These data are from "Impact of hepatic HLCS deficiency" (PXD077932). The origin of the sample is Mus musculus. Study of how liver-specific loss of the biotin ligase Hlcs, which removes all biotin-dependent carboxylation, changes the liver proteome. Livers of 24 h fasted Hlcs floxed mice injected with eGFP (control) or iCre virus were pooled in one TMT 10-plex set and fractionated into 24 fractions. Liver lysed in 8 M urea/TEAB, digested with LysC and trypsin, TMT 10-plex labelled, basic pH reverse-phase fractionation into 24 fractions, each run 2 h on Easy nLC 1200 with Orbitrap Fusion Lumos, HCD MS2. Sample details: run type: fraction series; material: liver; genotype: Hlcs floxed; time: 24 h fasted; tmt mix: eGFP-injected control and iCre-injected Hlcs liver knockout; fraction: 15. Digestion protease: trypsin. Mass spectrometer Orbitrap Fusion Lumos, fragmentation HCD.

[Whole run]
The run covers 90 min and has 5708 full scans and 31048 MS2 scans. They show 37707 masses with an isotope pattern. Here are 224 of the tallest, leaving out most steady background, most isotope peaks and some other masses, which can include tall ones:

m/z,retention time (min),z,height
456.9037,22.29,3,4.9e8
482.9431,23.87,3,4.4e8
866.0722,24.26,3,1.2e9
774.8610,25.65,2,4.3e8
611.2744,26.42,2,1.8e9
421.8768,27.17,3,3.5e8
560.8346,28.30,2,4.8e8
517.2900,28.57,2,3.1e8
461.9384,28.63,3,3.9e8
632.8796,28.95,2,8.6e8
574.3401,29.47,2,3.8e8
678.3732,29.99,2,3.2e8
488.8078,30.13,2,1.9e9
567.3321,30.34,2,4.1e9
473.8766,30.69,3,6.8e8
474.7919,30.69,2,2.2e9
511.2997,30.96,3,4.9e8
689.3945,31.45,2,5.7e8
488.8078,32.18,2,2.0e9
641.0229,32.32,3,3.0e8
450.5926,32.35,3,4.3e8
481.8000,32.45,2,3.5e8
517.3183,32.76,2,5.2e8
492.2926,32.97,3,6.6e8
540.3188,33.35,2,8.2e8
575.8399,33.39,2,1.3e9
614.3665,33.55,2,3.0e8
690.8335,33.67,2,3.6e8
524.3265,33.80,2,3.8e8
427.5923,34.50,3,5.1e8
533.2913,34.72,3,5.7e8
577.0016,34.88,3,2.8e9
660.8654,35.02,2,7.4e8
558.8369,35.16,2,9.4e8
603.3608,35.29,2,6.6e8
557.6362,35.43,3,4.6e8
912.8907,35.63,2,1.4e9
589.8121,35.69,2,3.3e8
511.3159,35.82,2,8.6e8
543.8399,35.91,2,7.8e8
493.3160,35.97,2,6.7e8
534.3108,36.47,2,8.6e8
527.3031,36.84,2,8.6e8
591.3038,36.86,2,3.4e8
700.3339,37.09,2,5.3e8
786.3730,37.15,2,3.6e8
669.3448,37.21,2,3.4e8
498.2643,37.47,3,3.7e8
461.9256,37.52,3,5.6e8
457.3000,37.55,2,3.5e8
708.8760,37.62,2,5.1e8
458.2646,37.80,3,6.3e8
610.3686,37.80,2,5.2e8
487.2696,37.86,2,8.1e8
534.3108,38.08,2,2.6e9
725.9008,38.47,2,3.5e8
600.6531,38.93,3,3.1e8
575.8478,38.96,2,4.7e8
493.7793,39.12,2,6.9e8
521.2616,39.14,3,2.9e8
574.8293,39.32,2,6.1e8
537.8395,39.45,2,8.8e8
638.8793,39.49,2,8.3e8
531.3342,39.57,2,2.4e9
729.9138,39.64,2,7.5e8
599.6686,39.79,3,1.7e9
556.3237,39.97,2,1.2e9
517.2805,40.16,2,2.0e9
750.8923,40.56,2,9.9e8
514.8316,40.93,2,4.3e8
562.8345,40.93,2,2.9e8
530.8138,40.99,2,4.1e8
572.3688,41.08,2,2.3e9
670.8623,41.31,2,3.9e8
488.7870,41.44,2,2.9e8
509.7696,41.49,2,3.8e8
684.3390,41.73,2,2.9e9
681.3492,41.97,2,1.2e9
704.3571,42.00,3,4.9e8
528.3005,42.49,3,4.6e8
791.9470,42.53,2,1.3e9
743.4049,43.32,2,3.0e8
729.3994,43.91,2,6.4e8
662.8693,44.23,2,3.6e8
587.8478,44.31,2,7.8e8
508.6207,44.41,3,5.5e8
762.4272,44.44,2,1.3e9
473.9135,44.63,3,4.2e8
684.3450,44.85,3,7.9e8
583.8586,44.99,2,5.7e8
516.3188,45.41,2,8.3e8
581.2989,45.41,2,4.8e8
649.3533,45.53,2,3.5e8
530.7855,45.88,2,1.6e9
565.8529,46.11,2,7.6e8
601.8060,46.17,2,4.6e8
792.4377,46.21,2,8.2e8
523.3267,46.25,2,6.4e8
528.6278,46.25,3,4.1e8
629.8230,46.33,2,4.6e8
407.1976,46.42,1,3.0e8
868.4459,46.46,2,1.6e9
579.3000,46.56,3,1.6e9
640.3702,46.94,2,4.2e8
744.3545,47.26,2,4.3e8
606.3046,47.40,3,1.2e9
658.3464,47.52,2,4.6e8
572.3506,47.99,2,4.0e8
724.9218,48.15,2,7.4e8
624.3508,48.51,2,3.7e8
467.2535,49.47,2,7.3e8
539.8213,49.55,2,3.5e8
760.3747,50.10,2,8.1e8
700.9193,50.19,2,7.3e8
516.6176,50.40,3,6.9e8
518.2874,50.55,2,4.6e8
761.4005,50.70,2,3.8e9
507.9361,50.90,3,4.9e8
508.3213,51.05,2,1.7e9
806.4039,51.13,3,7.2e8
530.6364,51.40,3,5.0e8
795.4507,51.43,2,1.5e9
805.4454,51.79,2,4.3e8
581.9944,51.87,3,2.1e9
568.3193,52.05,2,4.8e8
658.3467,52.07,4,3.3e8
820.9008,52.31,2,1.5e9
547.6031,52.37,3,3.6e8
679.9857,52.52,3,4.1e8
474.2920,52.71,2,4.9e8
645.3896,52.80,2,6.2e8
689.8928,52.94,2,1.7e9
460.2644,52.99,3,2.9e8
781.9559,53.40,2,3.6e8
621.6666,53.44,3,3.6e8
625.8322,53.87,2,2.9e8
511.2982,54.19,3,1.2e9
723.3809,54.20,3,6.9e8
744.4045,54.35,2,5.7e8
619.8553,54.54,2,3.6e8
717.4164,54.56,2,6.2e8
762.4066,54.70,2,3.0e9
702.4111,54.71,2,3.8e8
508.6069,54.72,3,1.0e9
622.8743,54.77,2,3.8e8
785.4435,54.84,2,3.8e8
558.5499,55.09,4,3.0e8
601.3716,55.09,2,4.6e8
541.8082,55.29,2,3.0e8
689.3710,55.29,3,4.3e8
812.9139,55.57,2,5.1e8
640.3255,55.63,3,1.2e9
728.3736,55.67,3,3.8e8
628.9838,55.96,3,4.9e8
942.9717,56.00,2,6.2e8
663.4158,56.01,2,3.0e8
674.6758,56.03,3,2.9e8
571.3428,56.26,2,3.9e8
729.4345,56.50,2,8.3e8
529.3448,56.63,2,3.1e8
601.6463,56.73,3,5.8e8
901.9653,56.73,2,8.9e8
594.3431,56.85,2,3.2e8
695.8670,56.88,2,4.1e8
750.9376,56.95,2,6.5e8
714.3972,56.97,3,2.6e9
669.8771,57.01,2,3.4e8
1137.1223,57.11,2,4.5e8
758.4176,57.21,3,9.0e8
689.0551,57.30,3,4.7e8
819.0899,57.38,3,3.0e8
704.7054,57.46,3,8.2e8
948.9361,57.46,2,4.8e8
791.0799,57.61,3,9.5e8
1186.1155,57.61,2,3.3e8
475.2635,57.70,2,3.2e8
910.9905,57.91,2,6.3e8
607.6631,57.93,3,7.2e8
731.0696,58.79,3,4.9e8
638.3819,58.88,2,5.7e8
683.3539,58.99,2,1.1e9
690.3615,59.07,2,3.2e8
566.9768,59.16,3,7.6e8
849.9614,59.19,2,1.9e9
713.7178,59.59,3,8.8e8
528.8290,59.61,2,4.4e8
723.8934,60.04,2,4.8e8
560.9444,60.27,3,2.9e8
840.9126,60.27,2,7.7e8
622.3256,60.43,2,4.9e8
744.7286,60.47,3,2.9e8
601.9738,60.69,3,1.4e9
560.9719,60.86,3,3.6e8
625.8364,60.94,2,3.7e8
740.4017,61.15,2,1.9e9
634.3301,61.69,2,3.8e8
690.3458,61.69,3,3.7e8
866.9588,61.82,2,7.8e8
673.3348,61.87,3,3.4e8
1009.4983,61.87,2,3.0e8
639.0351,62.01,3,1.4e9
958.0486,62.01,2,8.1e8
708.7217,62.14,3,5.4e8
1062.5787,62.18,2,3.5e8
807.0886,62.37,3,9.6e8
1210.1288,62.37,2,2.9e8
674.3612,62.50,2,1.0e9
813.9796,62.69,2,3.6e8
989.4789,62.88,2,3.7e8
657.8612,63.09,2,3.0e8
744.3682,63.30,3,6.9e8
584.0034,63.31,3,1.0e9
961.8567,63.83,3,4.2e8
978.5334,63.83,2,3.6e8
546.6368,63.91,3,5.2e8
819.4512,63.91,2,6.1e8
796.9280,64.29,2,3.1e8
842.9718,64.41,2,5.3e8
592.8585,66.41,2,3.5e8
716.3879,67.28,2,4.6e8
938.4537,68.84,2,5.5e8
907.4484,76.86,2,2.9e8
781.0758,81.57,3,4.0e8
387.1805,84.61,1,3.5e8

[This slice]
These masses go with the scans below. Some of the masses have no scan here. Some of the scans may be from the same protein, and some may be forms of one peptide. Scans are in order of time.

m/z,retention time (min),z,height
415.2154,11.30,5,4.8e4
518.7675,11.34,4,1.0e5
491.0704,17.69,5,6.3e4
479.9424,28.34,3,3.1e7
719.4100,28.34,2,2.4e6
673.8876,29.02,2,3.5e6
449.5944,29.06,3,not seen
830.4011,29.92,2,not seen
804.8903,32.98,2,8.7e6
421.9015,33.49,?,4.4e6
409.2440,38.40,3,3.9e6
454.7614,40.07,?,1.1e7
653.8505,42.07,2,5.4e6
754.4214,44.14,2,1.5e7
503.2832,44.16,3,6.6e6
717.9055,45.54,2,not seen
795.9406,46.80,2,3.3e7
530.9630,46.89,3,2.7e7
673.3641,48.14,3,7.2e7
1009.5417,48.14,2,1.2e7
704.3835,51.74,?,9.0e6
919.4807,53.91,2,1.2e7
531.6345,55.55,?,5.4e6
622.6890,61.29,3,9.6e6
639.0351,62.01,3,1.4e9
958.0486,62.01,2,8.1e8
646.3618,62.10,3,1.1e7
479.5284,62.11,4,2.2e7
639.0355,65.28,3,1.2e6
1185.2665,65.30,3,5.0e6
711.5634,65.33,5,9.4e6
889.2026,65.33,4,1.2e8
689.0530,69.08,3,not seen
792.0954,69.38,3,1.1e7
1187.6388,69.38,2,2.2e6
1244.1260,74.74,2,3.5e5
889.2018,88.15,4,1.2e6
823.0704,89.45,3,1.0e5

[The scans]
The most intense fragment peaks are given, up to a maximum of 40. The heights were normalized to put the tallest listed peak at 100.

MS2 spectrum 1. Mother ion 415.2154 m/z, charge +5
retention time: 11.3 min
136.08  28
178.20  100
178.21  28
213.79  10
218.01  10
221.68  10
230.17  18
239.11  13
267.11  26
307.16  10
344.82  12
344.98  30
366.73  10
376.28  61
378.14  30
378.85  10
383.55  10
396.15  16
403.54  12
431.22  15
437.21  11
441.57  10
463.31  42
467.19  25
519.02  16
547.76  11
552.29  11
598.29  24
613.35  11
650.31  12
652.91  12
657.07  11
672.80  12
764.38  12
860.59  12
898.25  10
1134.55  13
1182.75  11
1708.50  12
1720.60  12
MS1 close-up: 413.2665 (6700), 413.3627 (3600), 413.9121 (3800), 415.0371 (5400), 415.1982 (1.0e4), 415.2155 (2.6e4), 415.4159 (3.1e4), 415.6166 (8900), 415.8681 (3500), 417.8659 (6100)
Sequence: HEEAPGHRPTTNPNASK[TMT6plex]
Confidence in the match: 90%
Annotated peaks:
| m/z | ion |
|---|---|
| 376.28 | y1 |
| 463.31 | y2 |
| 267.11 | b2 |
| 396.15 | b3 |
| 467.19 | b4 |
| 378.14 | b3-H2O |
| 547.76 | b10-H2O²⁺ |
| 598.29 | b11-H2O²⁺ |
| 239.11 | a2 |
| 230.17 | tag ion |

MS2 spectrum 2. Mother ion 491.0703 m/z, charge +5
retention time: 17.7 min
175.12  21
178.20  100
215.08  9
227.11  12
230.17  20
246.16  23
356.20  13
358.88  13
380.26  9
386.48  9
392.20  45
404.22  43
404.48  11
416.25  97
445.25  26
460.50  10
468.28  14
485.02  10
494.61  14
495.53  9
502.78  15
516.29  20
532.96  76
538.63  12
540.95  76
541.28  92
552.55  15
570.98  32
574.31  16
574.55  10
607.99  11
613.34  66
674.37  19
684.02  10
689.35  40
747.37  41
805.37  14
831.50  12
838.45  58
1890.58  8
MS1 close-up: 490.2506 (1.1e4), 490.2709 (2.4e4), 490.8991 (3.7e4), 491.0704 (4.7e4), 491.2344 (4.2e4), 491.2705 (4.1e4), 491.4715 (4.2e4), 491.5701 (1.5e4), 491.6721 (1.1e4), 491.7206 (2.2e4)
Sequence: [TMT6plex]-K[TMT6plex]EDSRPGNRDPQPAAQAR
Confidence in the match: 99%
Annotated peaks:
| m/z | ion |
|---|---|
| 175.12 | y1 |
| 246.16 | y2 |
| 445.25 | y4 |
| 516.29 | y5 |
| 613.34 | y6 |
| 838.45 | y8 |
| 689.35 | y13²⁺ |
| 540.95 | y15³⁺ |
| 831.50 | b3 |
| 416.25 | b3²⁺ |
| 358.88 | b5³⁺ |
| 538.63 | b10³⁺ |
| 570.98 | b11³⁺ |
| 356.20 | y3-H2O |
| 230.17 | tag ion |
| 541.28 | y15³⁺ M+1 |

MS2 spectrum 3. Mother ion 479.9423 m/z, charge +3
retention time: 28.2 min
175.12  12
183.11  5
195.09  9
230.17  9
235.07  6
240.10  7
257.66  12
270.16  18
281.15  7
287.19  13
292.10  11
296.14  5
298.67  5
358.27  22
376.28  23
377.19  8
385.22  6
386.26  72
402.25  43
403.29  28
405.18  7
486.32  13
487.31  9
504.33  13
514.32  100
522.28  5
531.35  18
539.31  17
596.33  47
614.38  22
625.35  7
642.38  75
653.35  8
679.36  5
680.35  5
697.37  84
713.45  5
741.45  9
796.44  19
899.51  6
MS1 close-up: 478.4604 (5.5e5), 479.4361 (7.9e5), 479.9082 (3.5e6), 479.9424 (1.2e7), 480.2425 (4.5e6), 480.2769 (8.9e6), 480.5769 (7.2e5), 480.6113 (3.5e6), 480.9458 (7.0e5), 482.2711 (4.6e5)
Sequence: [TMT6plex]-GVQQVTGHGGLR
Confidence in the match: 99%
Annotated peaks:
| m/z | ion |
|---|---|
| 175.12 | y1 |
| 402.25 | y4 |
| 539.31 | y5 |
| 270.16 | y5²⁺ |
| 596.33 | y6 |
| 298.67 | y6²⁺ |
| 697.37 | y7 |
| 796.44 | y8 |
| 287.19 | b1 |
| 386.26 | b2 |
| 514.32 | b3 |
| 642.38 | b4 |
| 741.45 | b5 |
| 899.51 | b7 |
| 385.22 | y4-NH3 |
| 522.28 | y5-NH3 |
| 679.36 | y7-H2O |
| 680.35 | y7-NH3 |
| 625.35 | b4-NH3 |
| 358.27 | a2 |
| 486.32 | a3 |
| 614.38 | a4 |
| 713.45 | a5 |
| 195.09 | internal-GH |
| 296.14 | internal-TGH |
| 230.17 | tag ion |

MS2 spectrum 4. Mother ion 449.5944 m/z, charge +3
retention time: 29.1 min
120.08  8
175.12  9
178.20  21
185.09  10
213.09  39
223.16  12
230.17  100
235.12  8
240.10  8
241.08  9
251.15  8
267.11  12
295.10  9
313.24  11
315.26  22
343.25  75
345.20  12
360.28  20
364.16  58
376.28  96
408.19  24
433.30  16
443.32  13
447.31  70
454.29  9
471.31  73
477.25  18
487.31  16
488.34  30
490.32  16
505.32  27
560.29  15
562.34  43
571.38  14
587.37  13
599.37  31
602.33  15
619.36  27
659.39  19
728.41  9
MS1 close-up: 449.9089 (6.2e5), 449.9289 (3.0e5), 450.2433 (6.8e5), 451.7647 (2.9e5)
Sequence: [TMT6plex]-LQQENEK[TMT6plex]
Confidence in the match: 99%
Annotated peaks:
| m/z | ion |
|---|---|
| 376.28 | y1 |
| 505.32 | y2 |
| 619.36 | y3 |
| 343.25 | b1 |
| 471.31 | b2 |
| 599.37 | b3 |
| 728.41 | b4 |
| 487.31 | y2-H2O |
| 602.33 | y3-NH3 |
| 454.29 | b2-NH3 |
| 315.26 | a1 |
| 443.32 | a2 |
| 571.38 | a3 |
| 230.17 | tag ion |

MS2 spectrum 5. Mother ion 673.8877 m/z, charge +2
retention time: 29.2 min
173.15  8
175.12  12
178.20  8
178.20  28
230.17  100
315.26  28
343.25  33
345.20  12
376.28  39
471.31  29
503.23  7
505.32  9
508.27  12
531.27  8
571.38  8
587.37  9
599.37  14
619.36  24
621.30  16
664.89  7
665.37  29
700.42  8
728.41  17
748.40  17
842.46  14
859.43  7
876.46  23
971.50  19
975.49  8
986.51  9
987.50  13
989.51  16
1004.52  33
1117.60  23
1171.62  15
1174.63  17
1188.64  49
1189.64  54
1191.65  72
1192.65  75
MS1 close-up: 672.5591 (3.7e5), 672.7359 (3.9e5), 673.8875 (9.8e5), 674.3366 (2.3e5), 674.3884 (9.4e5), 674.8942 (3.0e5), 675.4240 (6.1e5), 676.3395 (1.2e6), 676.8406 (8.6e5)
The same neutral mass as scan 4, in a different charge state and at about the same time. Shared peaks include that scan's b1, b2, b3, b4, y1, y2 and y3.
Sequence: [TMT6plex]-LQQENEK[TMT6plex]
Confidence in the match: 99%
Annotated peaks:
| m/z | ion |
|---|---|
| 376.28 | y1 |
| 505.32 | y2 |
| 619.36 | y3 |
| 748.40 | y4 |
| 876.46 | y5 |
| 1004.52 | y6 |
| 343.25 | b1 |
| 471.31 | b2 |
| 599.37 | b3 |
| 728.41 | b4 |
| 842.46 | b5 |
| 971.50 | b6 |
| 859.43 | y5-NH3 |
| 986.51 | y6-H2O |
| 987.50 | y6-NH3 |
| 315.26 | a1 |
| 571.38 | a3 |
| 700.42 | a4 |
| 664.89 | prec-H2O²⁺ |
| 665.37 | prec-NH3²⁺ |
| 230.17 | tag ion |

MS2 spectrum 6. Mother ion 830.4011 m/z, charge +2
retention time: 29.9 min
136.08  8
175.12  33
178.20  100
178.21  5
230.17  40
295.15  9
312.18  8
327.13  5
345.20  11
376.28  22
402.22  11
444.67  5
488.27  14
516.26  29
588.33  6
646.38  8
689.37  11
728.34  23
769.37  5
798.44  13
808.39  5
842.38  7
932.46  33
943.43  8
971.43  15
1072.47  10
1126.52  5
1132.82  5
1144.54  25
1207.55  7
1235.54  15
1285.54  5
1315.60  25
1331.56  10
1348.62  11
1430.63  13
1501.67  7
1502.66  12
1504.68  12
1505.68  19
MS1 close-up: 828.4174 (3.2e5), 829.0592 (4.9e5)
Sequence: [TMT6plex]-DGNPDNETYLHR
Confidence in the match: 99%
Annotated peaks:
| m/z | ion |
|---|---|
| 175.12 | y1 |
| 312.18 | y2 |
| 588.33 | y4 |
| 689.37 | y5 |
| 932.46 | y7 |
| 1144.54 | y9 |
| 1315.60 | y11 |
| 345.20 | b1 |
| 402.22 | b2 |
| 516.26 | b3 |
| 728.34 | b5 |
| 842.38 | b6 |
| 971.43 | b7 |
| 1072.47 | b8 |
| 1235.54 | b9 |
| 1348.62 | b10 |
| 295.15 | y2-NH3 |
| 1126.52 | y9-H2O |
| 488.27 | a3 |
| 943.43 | a7 |
| 1207.55 | a9 |
| 327.13 | internal-NPD |
| 136.08 | imm Y |
| 230.17 | tag ion |

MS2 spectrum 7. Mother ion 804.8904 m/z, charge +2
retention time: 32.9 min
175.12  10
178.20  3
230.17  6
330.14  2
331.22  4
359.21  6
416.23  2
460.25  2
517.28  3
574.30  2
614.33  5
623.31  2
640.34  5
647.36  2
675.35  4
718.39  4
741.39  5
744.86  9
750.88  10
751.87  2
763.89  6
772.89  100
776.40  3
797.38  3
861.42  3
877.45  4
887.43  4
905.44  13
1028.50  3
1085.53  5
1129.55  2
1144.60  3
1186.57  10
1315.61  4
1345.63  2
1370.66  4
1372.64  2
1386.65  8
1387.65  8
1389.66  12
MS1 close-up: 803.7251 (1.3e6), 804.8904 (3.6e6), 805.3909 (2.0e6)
Sequence: [TMT6plex]-EGTGTETPM[Oxidation]IGDR
Confidence in the match: 98%
Annotated peaks:
| m/z | ion |
|---|---|
| 175.12 | y1 |
| 460.25 | y4 |
| 359.21 | b1 |
| 416.23 | b2 |
| 517.28 | b3 |
| 574.30 | b4 |
| 675.35 | b5 |
| 905.44 | b7 |
| 330.14 | y3-NH3 |
| 640.34 | y6-CH4SO |
| 741.39 | y7-CH4SO |
| 1028.50 | y10-CH4SO |
| 1129.55 | y11-CH4SO |
| 1186.57 | y12-CH4SO |
| 887.43 | b7-H2O |
| 1085.53 | b9-CH4SO |
| 1370.66 | b12-CH4SO |
| 331.22 | a1 |
| 647.36 | a5 |
| 877.45 | a7 |
| 772.89 | prec-CH4SO²⁺ |
| 230.17 | tag ion |

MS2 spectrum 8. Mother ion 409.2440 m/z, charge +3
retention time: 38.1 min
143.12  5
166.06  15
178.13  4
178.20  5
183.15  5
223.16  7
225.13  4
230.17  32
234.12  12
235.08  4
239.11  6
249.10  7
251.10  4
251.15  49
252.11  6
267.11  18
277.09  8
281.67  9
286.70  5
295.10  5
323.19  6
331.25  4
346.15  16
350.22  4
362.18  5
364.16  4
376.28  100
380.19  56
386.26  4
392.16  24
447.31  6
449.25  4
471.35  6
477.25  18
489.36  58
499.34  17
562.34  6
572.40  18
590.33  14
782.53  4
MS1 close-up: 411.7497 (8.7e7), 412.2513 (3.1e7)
Sequence: IHEPIM[Oxidation]LK[TMT6plex]
Confidence in the match: 99%
Annotated peaks:
| m/z | ion |
|---|---|
| 376.28 | y1 |
| 489.36 | y2 |
| 251.15 | b2 |
| 380.19 | b3 |
| 477.25 | b4 |
| 590.33 | b5 |
| 471.35 | y2-H2O |
| 572.40 | y3-CH4SO |
| 782.53 | y5-CH4SO |
| 362.18 | b3-H2O |
| 223.16 | a2 |
| 449.25 | a4 |
| 562.34 | a5 |
| 239.11 | internal-HE-CO |
| 249.10 | internal-HE-H2O |
| 267.11 | internal-HE |
| 346.15 | internal-HEP-H2O |
| 364.16 | internal-HEP |
| 230.17 | tag ion |

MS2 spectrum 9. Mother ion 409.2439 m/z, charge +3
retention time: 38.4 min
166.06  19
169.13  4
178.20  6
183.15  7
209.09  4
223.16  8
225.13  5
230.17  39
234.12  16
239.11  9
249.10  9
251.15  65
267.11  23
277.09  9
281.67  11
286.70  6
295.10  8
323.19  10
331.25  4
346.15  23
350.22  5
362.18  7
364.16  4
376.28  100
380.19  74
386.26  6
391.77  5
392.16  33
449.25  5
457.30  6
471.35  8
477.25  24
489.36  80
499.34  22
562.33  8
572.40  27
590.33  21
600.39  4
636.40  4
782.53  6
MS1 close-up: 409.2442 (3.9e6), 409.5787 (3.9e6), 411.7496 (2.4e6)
Same precursor as scan 8 and at about the same time. Shared peaks include that scan's b2, b3, b4, b5, y1 and y2.
Sequence: IHEPIM[Oxidation]LK[TMT6plex]
Confidence in the match: 99%
Annotated peaks:
| m/z | ion |
|---|---|
| 376.28 | y1 |
| 489.36 | y2 |
| 636.40 | y3 |
| 251.15 | b2 |
| 380.19 | b3 |
| 477.25 | b4 |
| 590.33 | b5 |
| 471.35 | y2-H2O |
| 572.40 | y3-CH4SO |
| 782.53 | y5-CH4SO |
| 362.18 | b3-H2O |
| 223.16 | a2 |
| 449.25 | a4 |
| 562.33 | a5 |
| 239.11 | internal-HE-CO |
| 249.10 | internal-HE-H2O |
| 267.11 | internal-HE |
| 346.15 | internal-HEP-H2O |
| 364.16 | internal-HEP |
| 230.17 | tag ion |

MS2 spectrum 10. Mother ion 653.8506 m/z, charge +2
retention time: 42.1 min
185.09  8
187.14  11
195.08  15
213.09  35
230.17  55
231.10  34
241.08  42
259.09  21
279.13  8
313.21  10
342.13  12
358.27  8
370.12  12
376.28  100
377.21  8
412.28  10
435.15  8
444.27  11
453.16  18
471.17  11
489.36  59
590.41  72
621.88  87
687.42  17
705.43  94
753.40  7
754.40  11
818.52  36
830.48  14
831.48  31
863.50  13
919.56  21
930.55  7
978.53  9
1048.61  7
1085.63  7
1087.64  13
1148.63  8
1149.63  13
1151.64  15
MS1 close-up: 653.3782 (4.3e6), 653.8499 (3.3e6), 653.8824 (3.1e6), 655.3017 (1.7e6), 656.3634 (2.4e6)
Sequence: EEETLDTIK[TMT6plex]
Confidence in the match: 99%
Annotated peaks:
| m/z | ion |
|---|---|
| 376.28 | y1 |
| 489.36 | y2 |
| 590.41 | y3 |
| 705.43 | y4 |
| 818.52 | y5 |
| 919.56 | y6 |
| 1048.61 | y7 |
| 259.09 | b2 |
| 358.27 | y1-H2O |
| 687.42 | y4-H2O |
| 241.08 | b2-H2O |
| 370.12 | b3-H2O |
| 471.17 | b4-H2O |
| 231.10 | a2 |
| 230.17 | tag ion |

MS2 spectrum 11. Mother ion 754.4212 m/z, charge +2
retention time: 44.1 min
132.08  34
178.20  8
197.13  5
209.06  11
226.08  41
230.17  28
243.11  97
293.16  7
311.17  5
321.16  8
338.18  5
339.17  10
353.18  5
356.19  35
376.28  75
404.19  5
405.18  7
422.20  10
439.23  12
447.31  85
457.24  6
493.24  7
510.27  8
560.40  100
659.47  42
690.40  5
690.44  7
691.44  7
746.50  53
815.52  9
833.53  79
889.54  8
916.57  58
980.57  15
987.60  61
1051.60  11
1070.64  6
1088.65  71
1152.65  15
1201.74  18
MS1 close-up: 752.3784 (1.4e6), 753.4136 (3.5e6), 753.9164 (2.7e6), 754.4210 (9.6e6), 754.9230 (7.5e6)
Sequence: NQLTAM[Oxidation]SSVLAK[TMT6plex]
Confidence in the match: 99%
Annotated peaks:
| m/z | ion |
|---|---|
| 376.28 | y1 |
| 447.31 | y2 |
| 560.40 | y3 |
| 659.47 | y4 |
| 746.50 | y5 |
| 833.53 | y6 |
| 980.57 | y7 |
| 1051.60 | y8 |
| 1152.65 | y9 |
| 243.11 | b2 |
| 356.19 | b3 |
| 457.24 | b4 |
| 815.52 | y6-H2O |
| 916.57 | y7-CH4SO |
| 987.60 | y8-CH4SO |
| 1088.65 | y9-CH4SO |
| 1201.74 | y10-CH4SO |
| 226.08 | b2-NH3 |
| 338.18 | b3-H2O |
| 339.17 | b3-NH3 |
| 439.23 | b4-H2O |
| 510.27 | b5-H2O |
| 230.17 | tag ion |

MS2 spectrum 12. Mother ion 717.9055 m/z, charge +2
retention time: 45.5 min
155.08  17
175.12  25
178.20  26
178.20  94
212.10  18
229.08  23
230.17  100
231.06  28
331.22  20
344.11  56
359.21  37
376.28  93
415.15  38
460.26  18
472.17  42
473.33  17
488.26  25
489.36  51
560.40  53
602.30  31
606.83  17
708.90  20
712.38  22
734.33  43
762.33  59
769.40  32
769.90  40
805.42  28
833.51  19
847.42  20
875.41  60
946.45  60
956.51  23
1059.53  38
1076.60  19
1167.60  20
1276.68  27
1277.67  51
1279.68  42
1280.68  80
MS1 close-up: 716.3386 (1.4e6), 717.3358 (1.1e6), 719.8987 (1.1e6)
Sequence: [TMT6plex]-EENC[Carbamidomethyl]IALK[TMT6plex]
Confidence in the match: 99%
Annotated peaks:
| m/z | ion |
|---|---|
| 376.28 | y1 |
| 489.36 | y2 |
| 560.40 | y3 |
| 833.51 | y5 |
| 1076.60 | y7 |
| 359.21 | b1 |
| 488.26 | b2 |
| 602.30 | b3 |
| 762.33 | b4 |
| 875.41 | b5 |
| 946.45 | b6 |
| 1059.53 | b7 |
| 331.22 | a1 |
| 460.26 | a2 |
| 734.33 | a4 |
| 847.42 | a5 |
| 708.90 | prec-H2O²⁺ |
| 230.17 | tag ion |

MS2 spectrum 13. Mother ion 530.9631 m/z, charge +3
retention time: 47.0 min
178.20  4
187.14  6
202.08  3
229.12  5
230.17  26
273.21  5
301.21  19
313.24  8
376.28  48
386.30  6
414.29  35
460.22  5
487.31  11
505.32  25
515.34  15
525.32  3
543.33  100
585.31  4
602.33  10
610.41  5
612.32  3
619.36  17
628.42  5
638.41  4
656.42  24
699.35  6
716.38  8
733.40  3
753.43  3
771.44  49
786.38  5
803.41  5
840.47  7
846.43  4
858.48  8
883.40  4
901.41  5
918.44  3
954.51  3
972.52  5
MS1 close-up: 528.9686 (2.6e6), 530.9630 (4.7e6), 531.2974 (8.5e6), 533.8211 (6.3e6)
Sequence: [TMT6plex]-ALELDSNNEK[TMT6plex]
Confidence in the match: 99%
Annotated peaks:
| m/z | ion |
|---|---|
| 376.28 | y1 |
| 505.32 | y2 |
| 619.36 | y3 |
| 733.40 | y4 |
| 301.21 | b1 |
| 414.29 | b2 |
| 543.33 | b3 |
| 656.42 | b4 |
| 771.44 | b5 |
| 858.48 | b6 |
| 972.52 | b7 |
| 487.31 | y2-H2O |
| 602.33 | y3-NH3 |
| 716.38 | y4-NH3 |
| 803.41 | y5-NH3 |
| 918.44 | y6-NH3 |
| 525.32 | b3-H2O |
| 638.41 | b4-H2O |
| 753.43 | b5-H2O |
| 840.47 | b6-H2O |
| 954.51 | b7-H2O |
| 273.21 | a1 |
| 386.30 | a2 |
| 515.34 | a3 |
| 628.42 | a4 |
| 202.08 | internal-SN |
| 229.12 | internal-LD |
| 230.17 | tag ion |

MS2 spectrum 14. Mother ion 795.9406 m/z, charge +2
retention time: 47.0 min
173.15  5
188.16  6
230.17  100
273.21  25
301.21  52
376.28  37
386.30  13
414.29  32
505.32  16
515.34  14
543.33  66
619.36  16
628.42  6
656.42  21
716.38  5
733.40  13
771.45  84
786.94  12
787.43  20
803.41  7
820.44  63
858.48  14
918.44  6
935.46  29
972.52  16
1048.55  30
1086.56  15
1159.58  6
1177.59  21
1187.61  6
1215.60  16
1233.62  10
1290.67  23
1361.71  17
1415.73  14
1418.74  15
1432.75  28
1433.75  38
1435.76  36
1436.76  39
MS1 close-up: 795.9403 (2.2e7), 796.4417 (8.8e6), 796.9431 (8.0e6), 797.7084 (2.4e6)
The same neutral mass as scan 13, at another charge and at about the same time. Shared peaks include scan 13's b4, b5, b6, b7, y1, y2, y3 and y4.
Sequence: [TMT6plex]-ALELDSNNEK[TMT6plex]
Confidence in the match: 99%
Annotated peaks:
| m/z | ion |
|---|---|
| 376.28 | y1 |
| 505.32 | y2 |
| 619.36 | y3 |
| 733.40 | y4 |
| 820.44 | y5 |
| 935.46 | y6 |
| 1048.55 | y7 |
| 1177.59 | y8 |
| 1290.67 | y9 |
| 301.21 | b1 |
| 414.29 | b2 |
| 543.33 | b3 |
| 656.42 | b4 |
| 771.45 | b5 |
| 858.48 | b6 |
| 972.52 | b7 |
| 1086.56 | b8 |
| 1215.60 | b9 |
| 716.38 | y4-NH3 |
| 803.41 | y5-NH3 |
| 918.44 | y6-NH3 |
| 1159.58 | y8-H2O |
| 273.21 | a1 |
| 386.30 | a2 |
| 515.34 | a3 |
| 628.42 | a4 |
| 1187.61 | a9 |
| 786.94 | prec-H2O²⁺ |
| 787.43 | prec-NH3²⁺ |
| 230.17 | tag ion |

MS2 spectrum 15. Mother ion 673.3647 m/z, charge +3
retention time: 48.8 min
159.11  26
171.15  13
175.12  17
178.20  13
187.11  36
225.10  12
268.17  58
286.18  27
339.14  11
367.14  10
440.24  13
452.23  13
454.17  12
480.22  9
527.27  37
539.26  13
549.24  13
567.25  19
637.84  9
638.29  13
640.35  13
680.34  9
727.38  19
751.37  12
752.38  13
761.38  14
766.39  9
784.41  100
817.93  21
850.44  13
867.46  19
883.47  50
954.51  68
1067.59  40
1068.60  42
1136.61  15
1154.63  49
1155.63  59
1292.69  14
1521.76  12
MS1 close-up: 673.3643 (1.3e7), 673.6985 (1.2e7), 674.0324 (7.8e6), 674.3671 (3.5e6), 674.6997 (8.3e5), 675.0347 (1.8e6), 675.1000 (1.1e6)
Sequence: VSVVLGGDHSLAVGSISGHAR
Confidence in the match: 99%
Annotated peaks:
| m/z | ion |
|---|---|
| 175.12 | y1 |
| 440.24 | y4 |
| 527.27 | y5 |
| 640.35 | y6 |
| 784.41 | y8 |
| 883.47 | y9 |
| 954.51 | y10 |
| 1067.59 | y11 |
| 1154.63 | y12 |
| 187.11 | b2 |
| 286.18 | b3 |
| 766.39 | y8-H2O |
| 1136.61 | y12-H2O |
| 268.17 | b3-H2O |
| 159.11 | a2 |
| 225.10 | internal-HS |
| 367.14 | internal-GGDH |
| 1068.60 | y11 M+1 |
| 1155.63 | y12 M+1 |

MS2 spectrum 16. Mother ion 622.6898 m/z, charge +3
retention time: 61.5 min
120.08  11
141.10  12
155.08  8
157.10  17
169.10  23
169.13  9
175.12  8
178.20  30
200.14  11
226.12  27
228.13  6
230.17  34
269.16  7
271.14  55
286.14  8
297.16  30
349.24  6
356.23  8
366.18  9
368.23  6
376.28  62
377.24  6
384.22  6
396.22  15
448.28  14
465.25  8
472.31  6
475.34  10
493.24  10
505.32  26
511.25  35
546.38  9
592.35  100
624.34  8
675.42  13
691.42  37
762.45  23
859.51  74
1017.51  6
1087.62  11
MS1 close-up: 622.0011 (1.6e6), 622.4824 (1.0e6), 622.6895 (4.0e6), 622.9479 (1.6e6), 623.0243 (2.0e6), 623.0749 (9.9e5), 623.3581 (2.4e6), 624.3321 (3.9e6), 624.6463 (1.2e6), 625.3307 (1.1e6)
Sequence: GVNLPGAAVDLPAVSEK[TMT6plex]
Confidence in the match: 99%
Annotated peaks:
| m/z | ion |
|---|---|
| 376.28 | y1 |
| 505.32 | y2 |
| 592.35 | y3 |
| 691.42 | y4 |
| 762.45 | y5 |
| 859.51 | y6 |
| 1087.62 | y8 |
| 157.10 | b2 |
| 271.14 | b3 |
| 384.22 | b4 |
| 356.23 | a4 |
| 141.10 | internal-PA-CO |
| 155.08 | internal-PG |
| 169.10 | internal-PA |
| 200.14 | internal-NL-CO |
| 226.12 | internal-PGA |
| 228.13 | internal-NL |
| 286.14 | internal-AVD |
| 297.16 | internal-PGAA |
| 396.22 | internal-PGAAV |
| 511.25 | internal-PGAAVD |
| 230.17 | tag ion |

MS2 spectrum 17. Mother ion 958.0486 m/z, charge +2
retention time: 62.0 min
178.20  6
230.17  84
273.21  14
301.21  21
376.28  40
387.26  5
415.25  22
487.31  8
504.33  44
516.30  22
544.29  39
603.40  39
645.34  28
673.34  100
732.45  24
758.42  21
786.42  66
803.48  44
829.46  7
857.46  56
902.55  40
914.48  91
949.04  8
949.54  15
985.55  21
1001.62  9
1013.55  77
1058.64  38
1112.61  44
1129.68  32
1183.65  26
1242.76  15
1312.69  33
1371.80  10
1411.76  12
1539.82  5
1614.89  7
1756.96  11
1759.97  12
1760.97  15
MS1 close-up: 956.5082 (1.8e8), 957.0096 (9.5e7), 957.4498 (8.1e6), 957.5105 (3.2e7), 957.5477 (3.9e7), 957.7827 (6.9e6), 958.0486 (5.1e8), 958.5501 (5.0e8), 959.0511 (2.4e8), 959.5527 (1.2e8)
Sequence: [TMT6plex]-ANEELAGVVAEVQK[TMT6plex]
Confidence in the match: 99%
Annotated peaks:
| m/z | ion |
|---|---|
| 376.28 | y1 |
| 504.33 | y2 |
| 603.40 | y3 |
| 732.45 | y4 |
| 803.48 | y5 |
| 902.55 | y6 |
| 1001.62 | y7 |
| 1058.64 | y8 |
| 1129.68 | y9 |
| 1242.76 | y10 |
| 1371.80 | y11 |
| 1614.89 | y13 |
| 301.21 | b1 |
| 415.25 | b2 |
| 544.29 | b3 |
| 673.34 | b4 |
| 786.42 | b5 |
| 857.46 | b6 |
| 914.48 | b7 |
| 1013.55 | b8 |
| 1112.61 | b9 |
| 1183.65 | b10 |
| 1312.69 | b11 |
| 1411.76 | b12 |
| 1539.82 | b13 |
| 487.31 | y2-NH3 |
| 273.21 | a1 |
| 387.26 | a2 |
| 516.30 | a3 |
| 645.34 | a4 |
| 758.42 | a5 |
| 829.46 | a6 |
| 985.55 | a8 |
| 949.04 | prec-H2O²⁺ |
| 949.54 | prec-NH3²⁺ |
| 230.17 | tag ion |

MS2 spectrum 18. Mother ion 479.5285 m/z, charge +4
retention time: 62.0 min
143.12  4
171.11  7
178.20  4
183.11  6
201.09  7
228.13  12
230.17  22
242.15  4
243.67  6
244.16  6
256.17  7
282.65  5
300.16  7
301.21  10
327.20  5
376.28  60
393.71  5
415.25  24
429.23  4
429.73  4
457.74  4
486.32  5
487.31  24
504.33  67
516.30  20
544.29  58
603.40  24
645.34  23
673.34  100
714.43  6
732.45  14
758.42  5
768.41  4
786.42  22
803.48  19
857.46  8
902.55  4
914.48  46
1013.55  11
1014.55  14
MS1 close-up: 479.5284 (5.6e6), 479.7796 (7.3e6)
Same neutral mass as scan 17, in a different charge state and at about the same time. Shared peaks include that scan's b7, b8, y1, y2, y3, y4, y5 and y6.
Sequence: [TMT6plex]-ANEELAGVVAEVQK[TMT6plex]
Confidence in the match: 99%
Annotated peaks:
| m/z | ion |
|---|---|
| 376.28 | y1 |
| 504.33 | y2 |
| 603.40 | y3 |
| 732.45 | y4 |
| 803.48 | y5 |
| 902.55 | y6 |
| 301.21 | b1 |
| 415.25 | b2 |
| 544.29 | b3 |
| 673.34 | b4 |
| 786.42 | b5 |
| 857.46 | b6 |
| 914.48 | b7 |
| 1013.55 | b8 |
| 486.32 | y2-H2O |
| 487.31 | y2-NH3 |
| 244.16 | y2-NH3²⁺ |
| 714.43 | y4-H2O |
| 768.41 | b5-H2O |
| 516.30 | a3 |
| 645.34 | a4 |
| 758.42 | a5 |
| 143.12 | internal-VA-CO |
| 171.11 | internal-VA |
| 201.09 | internal-AE |
| 228.13 | internal-VQ |
| 242.15 | internal-LAG |
| 256.17 | internal-GVV |
| 300.16 | internal-VAE |
| 327.20 | internal-AGVV |
| 230.17 | tag ion |

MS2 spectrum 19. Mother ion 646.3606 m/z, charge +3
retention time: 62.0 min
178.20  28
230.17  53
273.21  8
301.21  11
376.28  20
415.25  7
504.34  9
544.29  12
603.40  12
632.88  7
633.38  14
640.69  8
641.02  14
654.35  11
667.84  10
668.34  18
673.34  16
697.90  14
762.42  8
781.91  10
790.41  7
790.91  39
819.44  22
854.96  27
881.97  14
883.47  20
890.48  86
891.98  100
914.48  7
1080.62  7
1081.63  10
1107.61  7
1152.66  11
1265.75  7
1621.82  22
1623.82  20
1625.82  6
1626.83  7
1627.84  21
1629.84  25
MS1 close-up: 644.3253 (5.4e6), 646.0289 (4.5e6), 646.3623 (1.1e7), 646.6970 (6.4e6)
Against scan 18, this peptide measures about 21.98 Da heavier. Shared peaks include scan 18's b1, b2, b3, b4, b7, y1, y2 and y3.
Sequence: [TMT6plex]-ANEELAGVVAEVQK[TMT6plex] plus a sodium ion in place of a proton (+21.982 Da), site not determined
Confidence in the match: 90%
Annotated peaks:
| m/z | ion |
|---|---|
| 376.28 | y1 |
| 504.34 | y2 |
| 603.40 | y3 |
| 1080.62 | y8 |
| 632.88 | y10²⁺ |
| 301.21 | b1 |
| 415.25 | b2 |
| 544.29 | b3 |
| 673.34 | b4 |
| 914.48 | b7 |
| 273.21 | a1 |
| 640.69 | prec-NH3³⁺ |
| 230.17 | tag ion |
| 641.02 | prec-NH3³⁺ M+1 |

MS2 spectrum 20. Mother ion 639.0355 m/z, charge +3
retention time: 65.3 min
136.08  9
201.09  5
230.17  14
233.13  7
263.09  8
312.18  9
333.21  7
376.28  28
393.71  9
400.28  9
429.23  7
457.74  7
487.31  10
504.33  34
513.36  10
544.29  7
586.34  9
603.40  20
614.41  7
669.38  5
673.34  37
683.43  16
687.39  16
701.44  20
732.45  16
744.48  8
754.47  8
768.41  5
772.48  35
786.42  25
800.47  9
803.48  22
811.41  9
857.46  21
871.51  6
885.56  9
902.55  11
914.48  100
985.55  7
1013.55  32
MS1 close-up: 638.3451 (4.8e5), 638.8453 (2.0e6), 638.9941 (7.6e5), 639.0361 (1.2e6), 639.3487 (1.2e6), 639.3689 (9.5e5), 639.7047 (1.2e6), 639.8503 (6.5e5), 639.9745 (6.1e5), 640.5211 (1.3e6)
Same neutral mass as scan 18, at another charge, but 3 min later. The peaks in common include scan 18's b7, b8, y1, y2, y3, y4, y5 and y6.
Sequence: [TMT6plex]-ANEELAGVVAEVQK[TMT6plex]
Confidence in the match: 99%
Annotated peaks:
| m/z | ion |
|---|---|
| 376.28 | y1 |
| 504.33 | y2 |
| 603.40 | y3 |
| 732.45 | y4 |
| 803.48 | y5 |
| 902.55 | y6 |
| 544.29 | b3 |
| 673.34 | b4 |
| 786.42 | b5 |
| 857.46 | b6 |
| 914.48 | b7 |
| 1013.55 | b8 |
| 487.31 | y2-NH3 |
| 768.41 | b5-H2O |
| 985.55 | a8 |
| 201.09 | internal-AE |
| 230.17 | tag ion |

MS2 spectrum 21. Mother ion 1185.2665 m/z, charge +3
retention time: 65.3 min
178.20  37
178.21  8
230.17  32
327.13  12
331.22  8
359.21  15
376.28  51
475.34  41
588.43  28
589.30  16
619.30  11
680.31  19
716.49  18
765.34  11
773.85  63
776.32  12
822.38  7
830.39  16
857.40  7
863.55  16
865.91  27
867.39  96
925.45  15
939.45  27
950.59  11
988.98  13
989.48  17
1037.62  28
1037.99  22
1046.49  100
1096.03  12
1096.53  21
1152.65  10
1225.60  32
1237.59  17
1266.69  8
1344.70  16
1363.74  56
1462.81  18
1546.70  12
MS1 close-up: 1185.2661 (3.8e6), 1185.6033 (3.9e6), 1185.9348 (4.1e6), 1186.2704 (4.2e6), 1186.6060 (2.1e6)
Sequence: [TMT6plex]-ETEYDVRDHGDLAFVDVPNDSSFQIVK[TMT6plex]
Confidence in the match: 99%
Annotated peaks:
| m/z | ion |
|---|---|
| 376.28 | y1 |
| 475.34 | y2 |
| 588.43 | y3 |
| 716.49 | y4 |
| 863.55 | y5 |
| 950.59 | y6 |
| 1037.62 | y7 |
| 1152.65 | y8 |
| 1266.69 | y9 |
| 1363.74 | y10 |
| 1462.81 | y11 |
| 359.21 | b1 |
| 589.30 | b3 |
| 867.39 | b5 |
| 1237.59 | b8 |
| 619.30 | b8²⁺ |
| 1546.70 | b11 |
| 773.85 | b11²⁺ |
| 830.39 | b12²⁺ |
| 865.91 | b13²⁺ |
| 939.45 | b14²⁺ |
| 988.98 | b15²⁺ |
| 1046.49 | b16²⁺ |
| 1096.03 | b17²⁺ |
| 765.34 | b11-NH3²⁺ |
| 857.40 | b13-NH3²⁺ |
| 1037.99 | b16-NH3²⁺ |
| 331.22 | a1 |
| 327.13 | internal-PND |
| 230.17 | tag ion |
| 989.48 | b15²⁺ M+1 |
| 1096.53 | b17²⁺ M+1 |

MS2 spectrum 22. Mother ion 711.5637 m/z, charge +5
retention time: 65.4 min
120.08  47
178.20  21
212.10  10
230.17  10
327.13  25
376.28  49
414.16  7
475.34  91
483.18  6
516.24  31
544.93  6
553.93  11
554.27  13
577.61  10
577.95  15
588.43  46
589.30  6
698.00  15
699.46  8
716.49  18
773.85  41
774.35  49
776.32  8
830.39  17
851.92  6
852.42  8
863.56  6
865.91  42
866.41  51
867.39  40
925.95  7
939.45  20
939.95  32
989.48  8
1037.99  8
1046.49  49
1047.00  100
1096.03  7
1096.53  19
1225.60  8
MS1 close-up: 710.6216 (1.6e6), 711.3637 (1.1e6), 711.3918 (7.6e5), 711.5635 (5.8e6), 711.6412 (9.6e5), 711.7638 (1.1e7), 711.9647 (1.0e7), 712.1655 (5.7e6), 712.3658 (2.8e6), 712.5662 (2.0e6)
The same neutral mass as scan 21, in a different charge state and at about the same time. Recurring here: that scan's b14²⁺, b16²⁺, b17²⁺, y1, y2, y3, y4 and y5.
Sequence: [TMT6plex]-ETEYDVRDHGDLAFVDVPNDSSFQIVK[TMT6plex]
Confidence in the match: 99%
Annotated peaks:
| m/z | ion |
|---|---|
| 376.28 | y1 |
| 475.34 | y2 |
| 588.43 | y3 |
| 716.49 | y4 |
| 863.56 | y5 |
| 589.30 | b3 |
| 867.39 | b5 |
| 773.85 | b11²⁺ |
| 516.24 | b11³⁺ |
| 830.39 | b12²⁺ |
| 553.93 | b12³⁺ |
| 865.91 | b13²⁺ |
| 577.61 | b13³⁺ |
| 939.45 | b14²⁺ |
| 1046.49 | b16²⁺ |
| 698.00 | b16³⁺ |
| 1096.03 | b17²⁺ |
| 699.46 | y4-NH3 |
| 1037.99 | b16-NH3²⁺ |
| 212.10 | internal-PN |
| 327.13 | internal-PND |
| 414.16 | internal-PNDS |
| 120.08 | imm F |
| 230.17 | tag ion |
| 554.27 | b12³⁺ M+1 |
| 577.95 | b13³⁺ M+1 |
| 774.35 | b11²⁺ M+1 |
| 866.41 | b13²⁺ M+1 |
| 939.95 | b14²⁺ M+1 |
| 1047.00 | b16²⁺ M+1 |

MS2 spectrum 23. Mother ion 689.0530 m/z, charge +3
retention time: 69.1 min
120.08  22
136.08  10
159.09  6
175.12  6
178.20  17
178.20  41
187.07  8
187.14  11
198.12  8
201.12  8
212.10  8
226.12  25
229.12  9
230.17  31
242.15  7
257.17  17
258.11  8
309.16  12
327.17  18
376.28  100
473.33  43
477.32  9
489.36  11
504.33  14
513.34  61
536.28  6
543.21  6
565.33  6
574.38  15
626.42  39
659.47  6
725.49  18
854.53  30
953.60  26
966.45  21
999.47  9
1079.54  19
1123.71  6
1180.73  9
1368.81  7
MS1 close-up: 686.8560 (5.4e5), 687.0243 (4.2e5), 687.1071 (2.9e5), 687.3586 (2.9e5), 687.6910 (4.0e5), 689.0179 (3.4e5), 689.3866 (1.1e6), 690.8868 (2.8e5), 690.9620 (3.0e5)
Sequence: GLEHVTVDDLVAEITPK[TMT6plex]
Confidence in the match: 85%
Annotated peaks:
| m/z | ion |
|---|---|
| 376.28 | y1 |
| 473.33 | y2 |
| 574.38 | y3 |
| 536.28 | b5 |
| 966.45 | b9 |
| 1079.54 | b10 |
| 230.17 | tag ion |

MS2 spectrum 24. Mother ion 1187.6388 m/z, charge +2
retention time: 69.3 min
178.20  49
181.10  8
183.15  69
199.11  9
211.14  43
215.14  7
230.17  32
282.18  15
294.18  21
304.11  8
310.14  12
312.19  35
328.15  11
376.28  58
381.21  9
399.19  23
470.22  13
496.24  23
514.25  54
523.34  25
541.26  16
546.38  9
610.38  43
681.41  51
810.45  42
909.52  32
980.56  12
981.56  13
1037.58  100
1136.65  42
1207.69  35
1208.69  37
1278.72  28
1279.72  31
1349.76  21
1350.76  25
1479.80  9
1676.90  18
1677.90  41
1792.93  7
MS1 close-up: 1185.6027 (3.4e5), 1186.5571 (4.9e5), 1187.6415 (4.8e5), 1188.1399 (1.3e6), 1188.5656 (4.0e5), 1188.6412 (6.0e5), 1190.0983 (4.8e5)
Sequence: LAPITSDPTEAAAVGAVEASFK[TMT6plex]
Confidence in the match: 99%
Annotated peaks:
| m/z | ion |
|---|---|
| 376.28 | y1 |
| 523.34 | y2 |
| 610.38 | y3 |
| 681.41 | y4 |
| 810.45 | y5 |
| 909.52 | y6 |
| 980.56 | y7 |
| 1037.58 | y8 |
| 1136.65 | y9 |
| 1207.69 | y10 |
| 1278.72 | y11 |
| 1349.76 | y12 |
| 1676.90 | y15 |
| 282.18 | b3 |
| 181.10 | internal-PT-H2O |
| 183.15 | internal-PI-CO |
| 199.11 | internal-PT |
| 211.14 | internal-PI |
| 215.14 | internal-IT |
| 294.18 | internal-PIT-H2O |
| 304.11 | internal-TSD |
| 310.14 | internal-PTE-H2O |
| 312.19 | internal-PIT |
| 328.15 | internal-PTE |
| 399.19 | internal-PTEA |
| 470.22 | internal-PTEAA |
| 514.25 | internal-PITSD |
| 541.26 | internal-PTEAAA |
| 230.17 | tag ion |
| 981.56 | y7 M+1 |
| 1208.69 | y10 M+1 |
| 1279.72 | y11 M+1 |
| 1350.76 | y12 M+1 |

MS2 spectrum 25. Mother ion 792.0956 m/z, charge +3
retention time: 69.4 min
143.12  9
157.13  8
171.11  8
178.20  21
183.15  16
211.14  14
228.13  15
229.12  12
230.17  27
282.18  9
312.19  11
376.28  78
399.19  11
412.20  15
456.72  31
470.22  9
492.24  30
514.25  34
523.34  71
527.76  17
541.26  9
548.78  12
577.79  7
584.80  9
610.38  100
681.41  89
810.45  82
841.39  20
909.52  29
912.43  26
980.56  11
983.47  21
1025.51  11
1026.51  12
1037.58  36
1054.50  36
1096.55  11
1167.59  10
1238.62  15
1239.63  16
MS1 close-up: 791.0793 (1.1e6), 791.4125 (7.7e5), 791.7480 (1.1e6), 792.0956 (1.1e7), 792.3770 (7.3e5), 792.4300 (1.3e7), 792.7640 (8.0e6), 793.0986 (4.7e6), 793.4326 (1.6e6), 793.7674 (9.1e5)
Same neutral mass as scan 24, at another charge and at about the same time. Shared peaks include that scan's y1, y2, y3, y4, y5, y6, y7 and y8.
Sequence: LAPITSDPTEAAAVGAVEASFK[TMT6plex]
Confidence in the match: 99%
Annotated peaks:
| m/z | ion |
|---|---|
| 376.28 | y1 |
| 523.34 | y2 |
| 610.38 | y3 |
| 681.41 | y4 |
| 810.45 | y5 |
| 909.52 | y6 |
| 980.56 | y7 |
| 1037.58 | y8 |
| 282.18 | b3 |
| 1025.51 | b10 |
| 1096.55 | b11 |
| 1167.59 | b12 |
| 1238.62 | b13 |
| 157.13 | a2 |
| 143.12 | internal-AV-CO |
| 171.11 | internal-AV |
| 183.15 | internal-PI-CO |
| 211.14 | internal-PI |
| 228.13 | internal-AVG |
| 229.12 | internal-VE |
| 312.19 | internal-PIT |
| 399.19 | internal-PTEA |
| 470.22 | internal-PTEAA |
| 514.25 | internal-PITSD |
| 541.26 | internal-PTEAAA |
| 230.17 | tag ion |
| 1026.51 | b10 M+1 |
| 1239.63 | b13 M+1 |

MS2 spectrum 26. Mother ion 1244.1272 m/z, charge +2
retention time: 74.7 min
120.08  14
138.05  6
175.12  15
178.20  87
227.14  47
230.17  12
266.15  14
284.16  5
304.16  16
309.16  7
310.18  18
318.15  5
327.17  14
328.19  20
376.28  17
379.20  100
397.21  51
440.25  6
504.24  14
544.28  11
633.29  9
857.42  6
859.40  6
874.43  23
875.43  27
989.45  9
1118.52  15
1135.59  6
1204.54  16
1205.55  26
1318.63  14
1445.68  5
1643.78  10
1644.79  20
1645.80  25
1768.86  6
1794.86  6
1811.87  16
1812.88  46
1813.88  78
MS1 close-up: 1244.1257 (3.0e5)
Sequence: none found

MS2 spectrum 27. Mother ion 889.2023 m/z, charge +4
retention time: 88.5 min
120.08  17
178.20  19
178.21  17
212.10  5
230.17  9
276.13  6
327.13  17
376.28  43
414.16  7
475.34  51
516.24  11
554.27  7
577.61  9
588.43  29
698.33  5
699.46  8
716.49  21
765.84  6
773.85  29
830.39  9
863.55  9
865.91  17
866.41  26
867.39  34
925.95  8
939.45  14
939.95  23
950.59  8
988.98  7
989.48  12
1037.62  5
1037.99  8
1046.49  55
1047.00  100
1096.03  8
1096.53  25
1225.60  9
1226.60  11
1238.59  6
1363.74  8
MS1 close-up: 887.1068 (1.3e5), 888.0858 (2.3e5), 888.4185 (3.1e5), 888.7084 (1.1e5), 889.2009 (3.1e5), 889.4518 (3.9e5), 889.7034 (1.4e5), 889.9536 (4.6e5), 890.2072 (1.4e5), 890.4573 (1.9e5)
The same neutral mass as scan 22, in a different charge state, but 23 min later. Recurring here: scan 22's b14²⁺, b16²⁺, b17²⁺, y1, y2, y3, y4 and y5.
Sequence: [TMT6plex]-ETEYDVRDHGDLAFVDVPNDSSFQIVK[TMT6plex]
Confidence in the match: 99%
Annotated peaks:
| m/z | ion |
|---|---|
| 376.28 | y1 |
| 475.34 | y2 |
| 588.43 | y3 |
| 716.49 | y4 |
| 863.55 | y5 |
| 950.59 | y6 |
| 1037.62 | y7 |
| 1363.74 | y10 |
| 867.39 | b5 |
| 773.85 | b11²⁺ |
| 516.24 | b11³⁺ |
| 830.39 | b12²⁺ |
| 865.91 | b13²⁺ |
| 577.61 | b13³⁺ |
| 939.45 | b14²⁺ |
| 988.98 | b15²⁺ |
| 1046.49 | b16²⁺ |
| 1096.03 | b17²⁺ |
| 699.46 | y4-NH3 |
| 1037.99 | b16-NH3²⁺ |
| 212.10 | internal-PN |
| 276.13 | internal-FQ |
| 327.13 | internal-PND |
| 414.16 | internal-PNDS |
| 120.08 | imm F |
| 230.17 | tag ion |
| 866.41 | b13²⁺ M+1 |
| 939.95 | b14²⁺ M+1 |
| 989.48 | b15²⁺ M+1 |
| 1047.00 | b16²⁺ M+1 |

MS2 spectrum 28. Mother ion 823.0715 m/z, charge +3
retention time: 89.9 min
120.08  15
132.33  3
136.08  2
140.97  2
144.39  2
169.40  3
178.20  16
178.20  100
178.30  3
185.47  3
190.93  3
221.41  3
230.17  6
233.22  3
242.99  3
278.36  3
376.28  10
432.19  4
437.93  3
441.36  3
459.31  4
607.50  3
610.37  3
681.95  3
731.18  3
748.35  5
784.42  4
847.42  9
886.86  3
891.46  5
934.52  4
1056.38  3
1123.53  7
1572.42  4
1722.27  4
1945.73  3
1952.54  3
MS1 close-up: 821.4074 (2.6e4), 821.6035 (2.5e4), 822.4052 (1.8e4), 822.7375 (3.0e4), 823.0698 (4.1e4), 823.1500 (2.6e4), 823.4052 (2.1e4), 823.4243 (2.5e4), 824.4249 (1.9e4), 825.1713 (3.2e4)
Sequence: none found

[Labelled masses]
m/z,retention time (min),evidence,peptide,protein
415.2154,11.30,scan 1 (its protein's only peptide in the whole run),HEEAPGHRPTTNPNASK[TMT6plex],Csrp1 (rests on one peptide)
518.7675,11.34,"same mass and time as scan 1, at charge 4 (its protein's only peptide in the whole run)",HEEAPGHRPTTNPNASK[TMT6plex],Csrp1 (rests on one peptide)
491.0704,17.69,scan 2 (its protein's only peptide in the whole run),[TMT6plex]-K[TMT6plex]EDSRPGNRDPQPAAQAR,Slc38a10 (rests on one peptide)
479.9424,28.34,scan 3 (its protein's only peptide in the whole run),[TMT6plex]-GVQQVTGHGGLR,Ndufa12 (rests on one peptide)
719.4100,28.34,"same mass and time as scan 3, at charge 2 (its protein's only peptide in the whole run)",[TMT6plex]-GVQQVTGHGGLR,Ndufa12 (rests on one peptide)
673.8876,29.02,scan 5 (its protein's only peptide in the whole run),[TMT6plex]-LQQENEK[TMT6plex],Lztfl1 (rests on one peptide)
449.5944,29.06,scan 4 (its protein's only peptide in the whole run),[TMT6plex]-LQQENEK[TMT6plex],Lztfl1 (rests on one peptide)
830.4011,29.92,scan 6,[TMT6plex]-DGNPDNETYLHR,Ddx19b
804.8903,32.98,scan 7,[TMT6plex]-EGTGTETPM[Oxidation]IGDR,Fkbp4
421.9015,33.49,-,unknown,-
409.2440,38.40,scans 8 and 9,IHEPIM[Oxidation]LK[TMT6plex],Eif3a
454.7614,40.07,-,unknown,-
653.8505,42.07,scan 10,EEETLDTIK[TMT6plex],Ddx19b
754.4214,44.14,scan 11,NQLTAM[Oxidation]SSVLAK[TMT6plex],Eif3a
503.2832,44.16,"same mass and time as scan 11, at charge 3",NQLTAM[Oxidation]SSVLAK[TMT6plex],Eif3a
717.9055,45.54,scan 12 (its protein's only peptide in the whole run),[TMT6plex]-EENC[Carbamidomethyl]IALK[TMT6plex],Golgb1 (rests on one peptide)
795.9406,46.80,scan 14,[TMT6plex]-ALELDSNNEK[TMT6plex],Fkbp4
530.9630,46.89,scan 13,[TMT6plex]-ALELDSNNEK[TMT6plex],Fkbp4
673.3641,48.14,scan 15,VSVVLGGDHSLAVGSISGHAR,Arg1
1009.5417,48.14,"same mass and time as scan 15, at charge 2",VSVVLGGDHSLAVGSISGHAR,Arg1
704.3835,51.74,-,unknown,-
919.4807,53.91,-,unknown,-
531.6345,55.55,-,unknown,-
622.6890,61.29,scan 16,GVNLPGAAVDLPAVSEK[TMT6plex],Pkm
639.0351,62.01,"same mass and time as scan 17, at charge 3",[TMT6plex]-ANEELAGVVAEVQK[TMT6plex],Arg1
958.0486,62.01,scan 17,[TMT6plex]-ANEELAGVVAEVQK[TMT6plex],Arg1
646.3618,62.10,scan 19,[TMT6plex]-ANEELAGVVAEVQK[TMT6plex] with a sodium ion in place of a proton (+21.982 Da) (unlocalised),Arg1
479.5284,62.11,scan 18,[TMT6plex]-ANEELAGVVAEVQK[TMT6plex],Arg1
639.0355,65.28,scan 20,[TMT6plex]-ANEELAGVVAEVQK[TMT6plex],Arg1
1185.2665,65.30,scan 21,[TMT6plex]-ETEYDVRDHGDLAFVDVPNDSSFQIVK[TMT6plex],Arg1
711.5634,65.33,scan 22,[TMT6plex]-ETEYDVRDHGDLAFVDVPNDSSFQIVK[TMT6plex],Arg1
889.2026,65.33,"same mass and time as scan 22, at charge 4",[TMT6plex]-ETEYDVRDHGDLAFVDVPNDSSFQIVK[TMT6plex],Arg1
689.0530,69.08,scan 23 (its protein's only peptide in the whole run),GLEHVTVDDLVAEITPK[TMT6plex],Eny2 (rests on one peptide)
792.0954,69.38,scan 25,LAPITSDPTEAAAVGAVEASFK[TMT6plex],Pkm
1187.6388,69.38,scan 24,LAPITSDPTEAAAVGAVEASFK[TMT6plex],Pkm
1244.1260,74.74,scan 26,unknown,-
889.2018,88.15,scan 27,[TMT6plex]-ETEYDVRDHGDLAFVDVPNDSSFQIVK[TMT6plex],Arg1
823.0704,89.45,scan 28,unknown,-

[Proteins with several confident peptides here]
- Scans 6 and 10: 2 peptides of RNA helicase (Ddx19b, Q8R3C7). These scans cover residues 300-308 and 415-426 of its 479 residues.
- Scans 7, 13 and 14: 2 peptides of Peptidyl-prolyl cis-trans isomerase FKBP4 (Fkbp4, P30416). These scans cover residues 40-52 and 345-354 of its 458 residues.
- Scans 8, 9 and 11: 2 peptides of Eukaryotic translation initiation factor 3 subunit A (Eif3a, P23116). These scans cover residues 46-53 and 521-532 of its 1344 residues.
- Scans 15, 17, 18, 19, 20, 21, 22 and 27: 3 peptides of Arginase-1 (Arg1, Q61176). These scans cover residues 42-68, 76-89 and 93-113 of its 323 residues.
- Scans 16, 24 and 25: 2 peptides of Pyruvate kinase PKM (Pkm, P52480). These scans cover residues 208-224 and 401-422 of its 531 residues.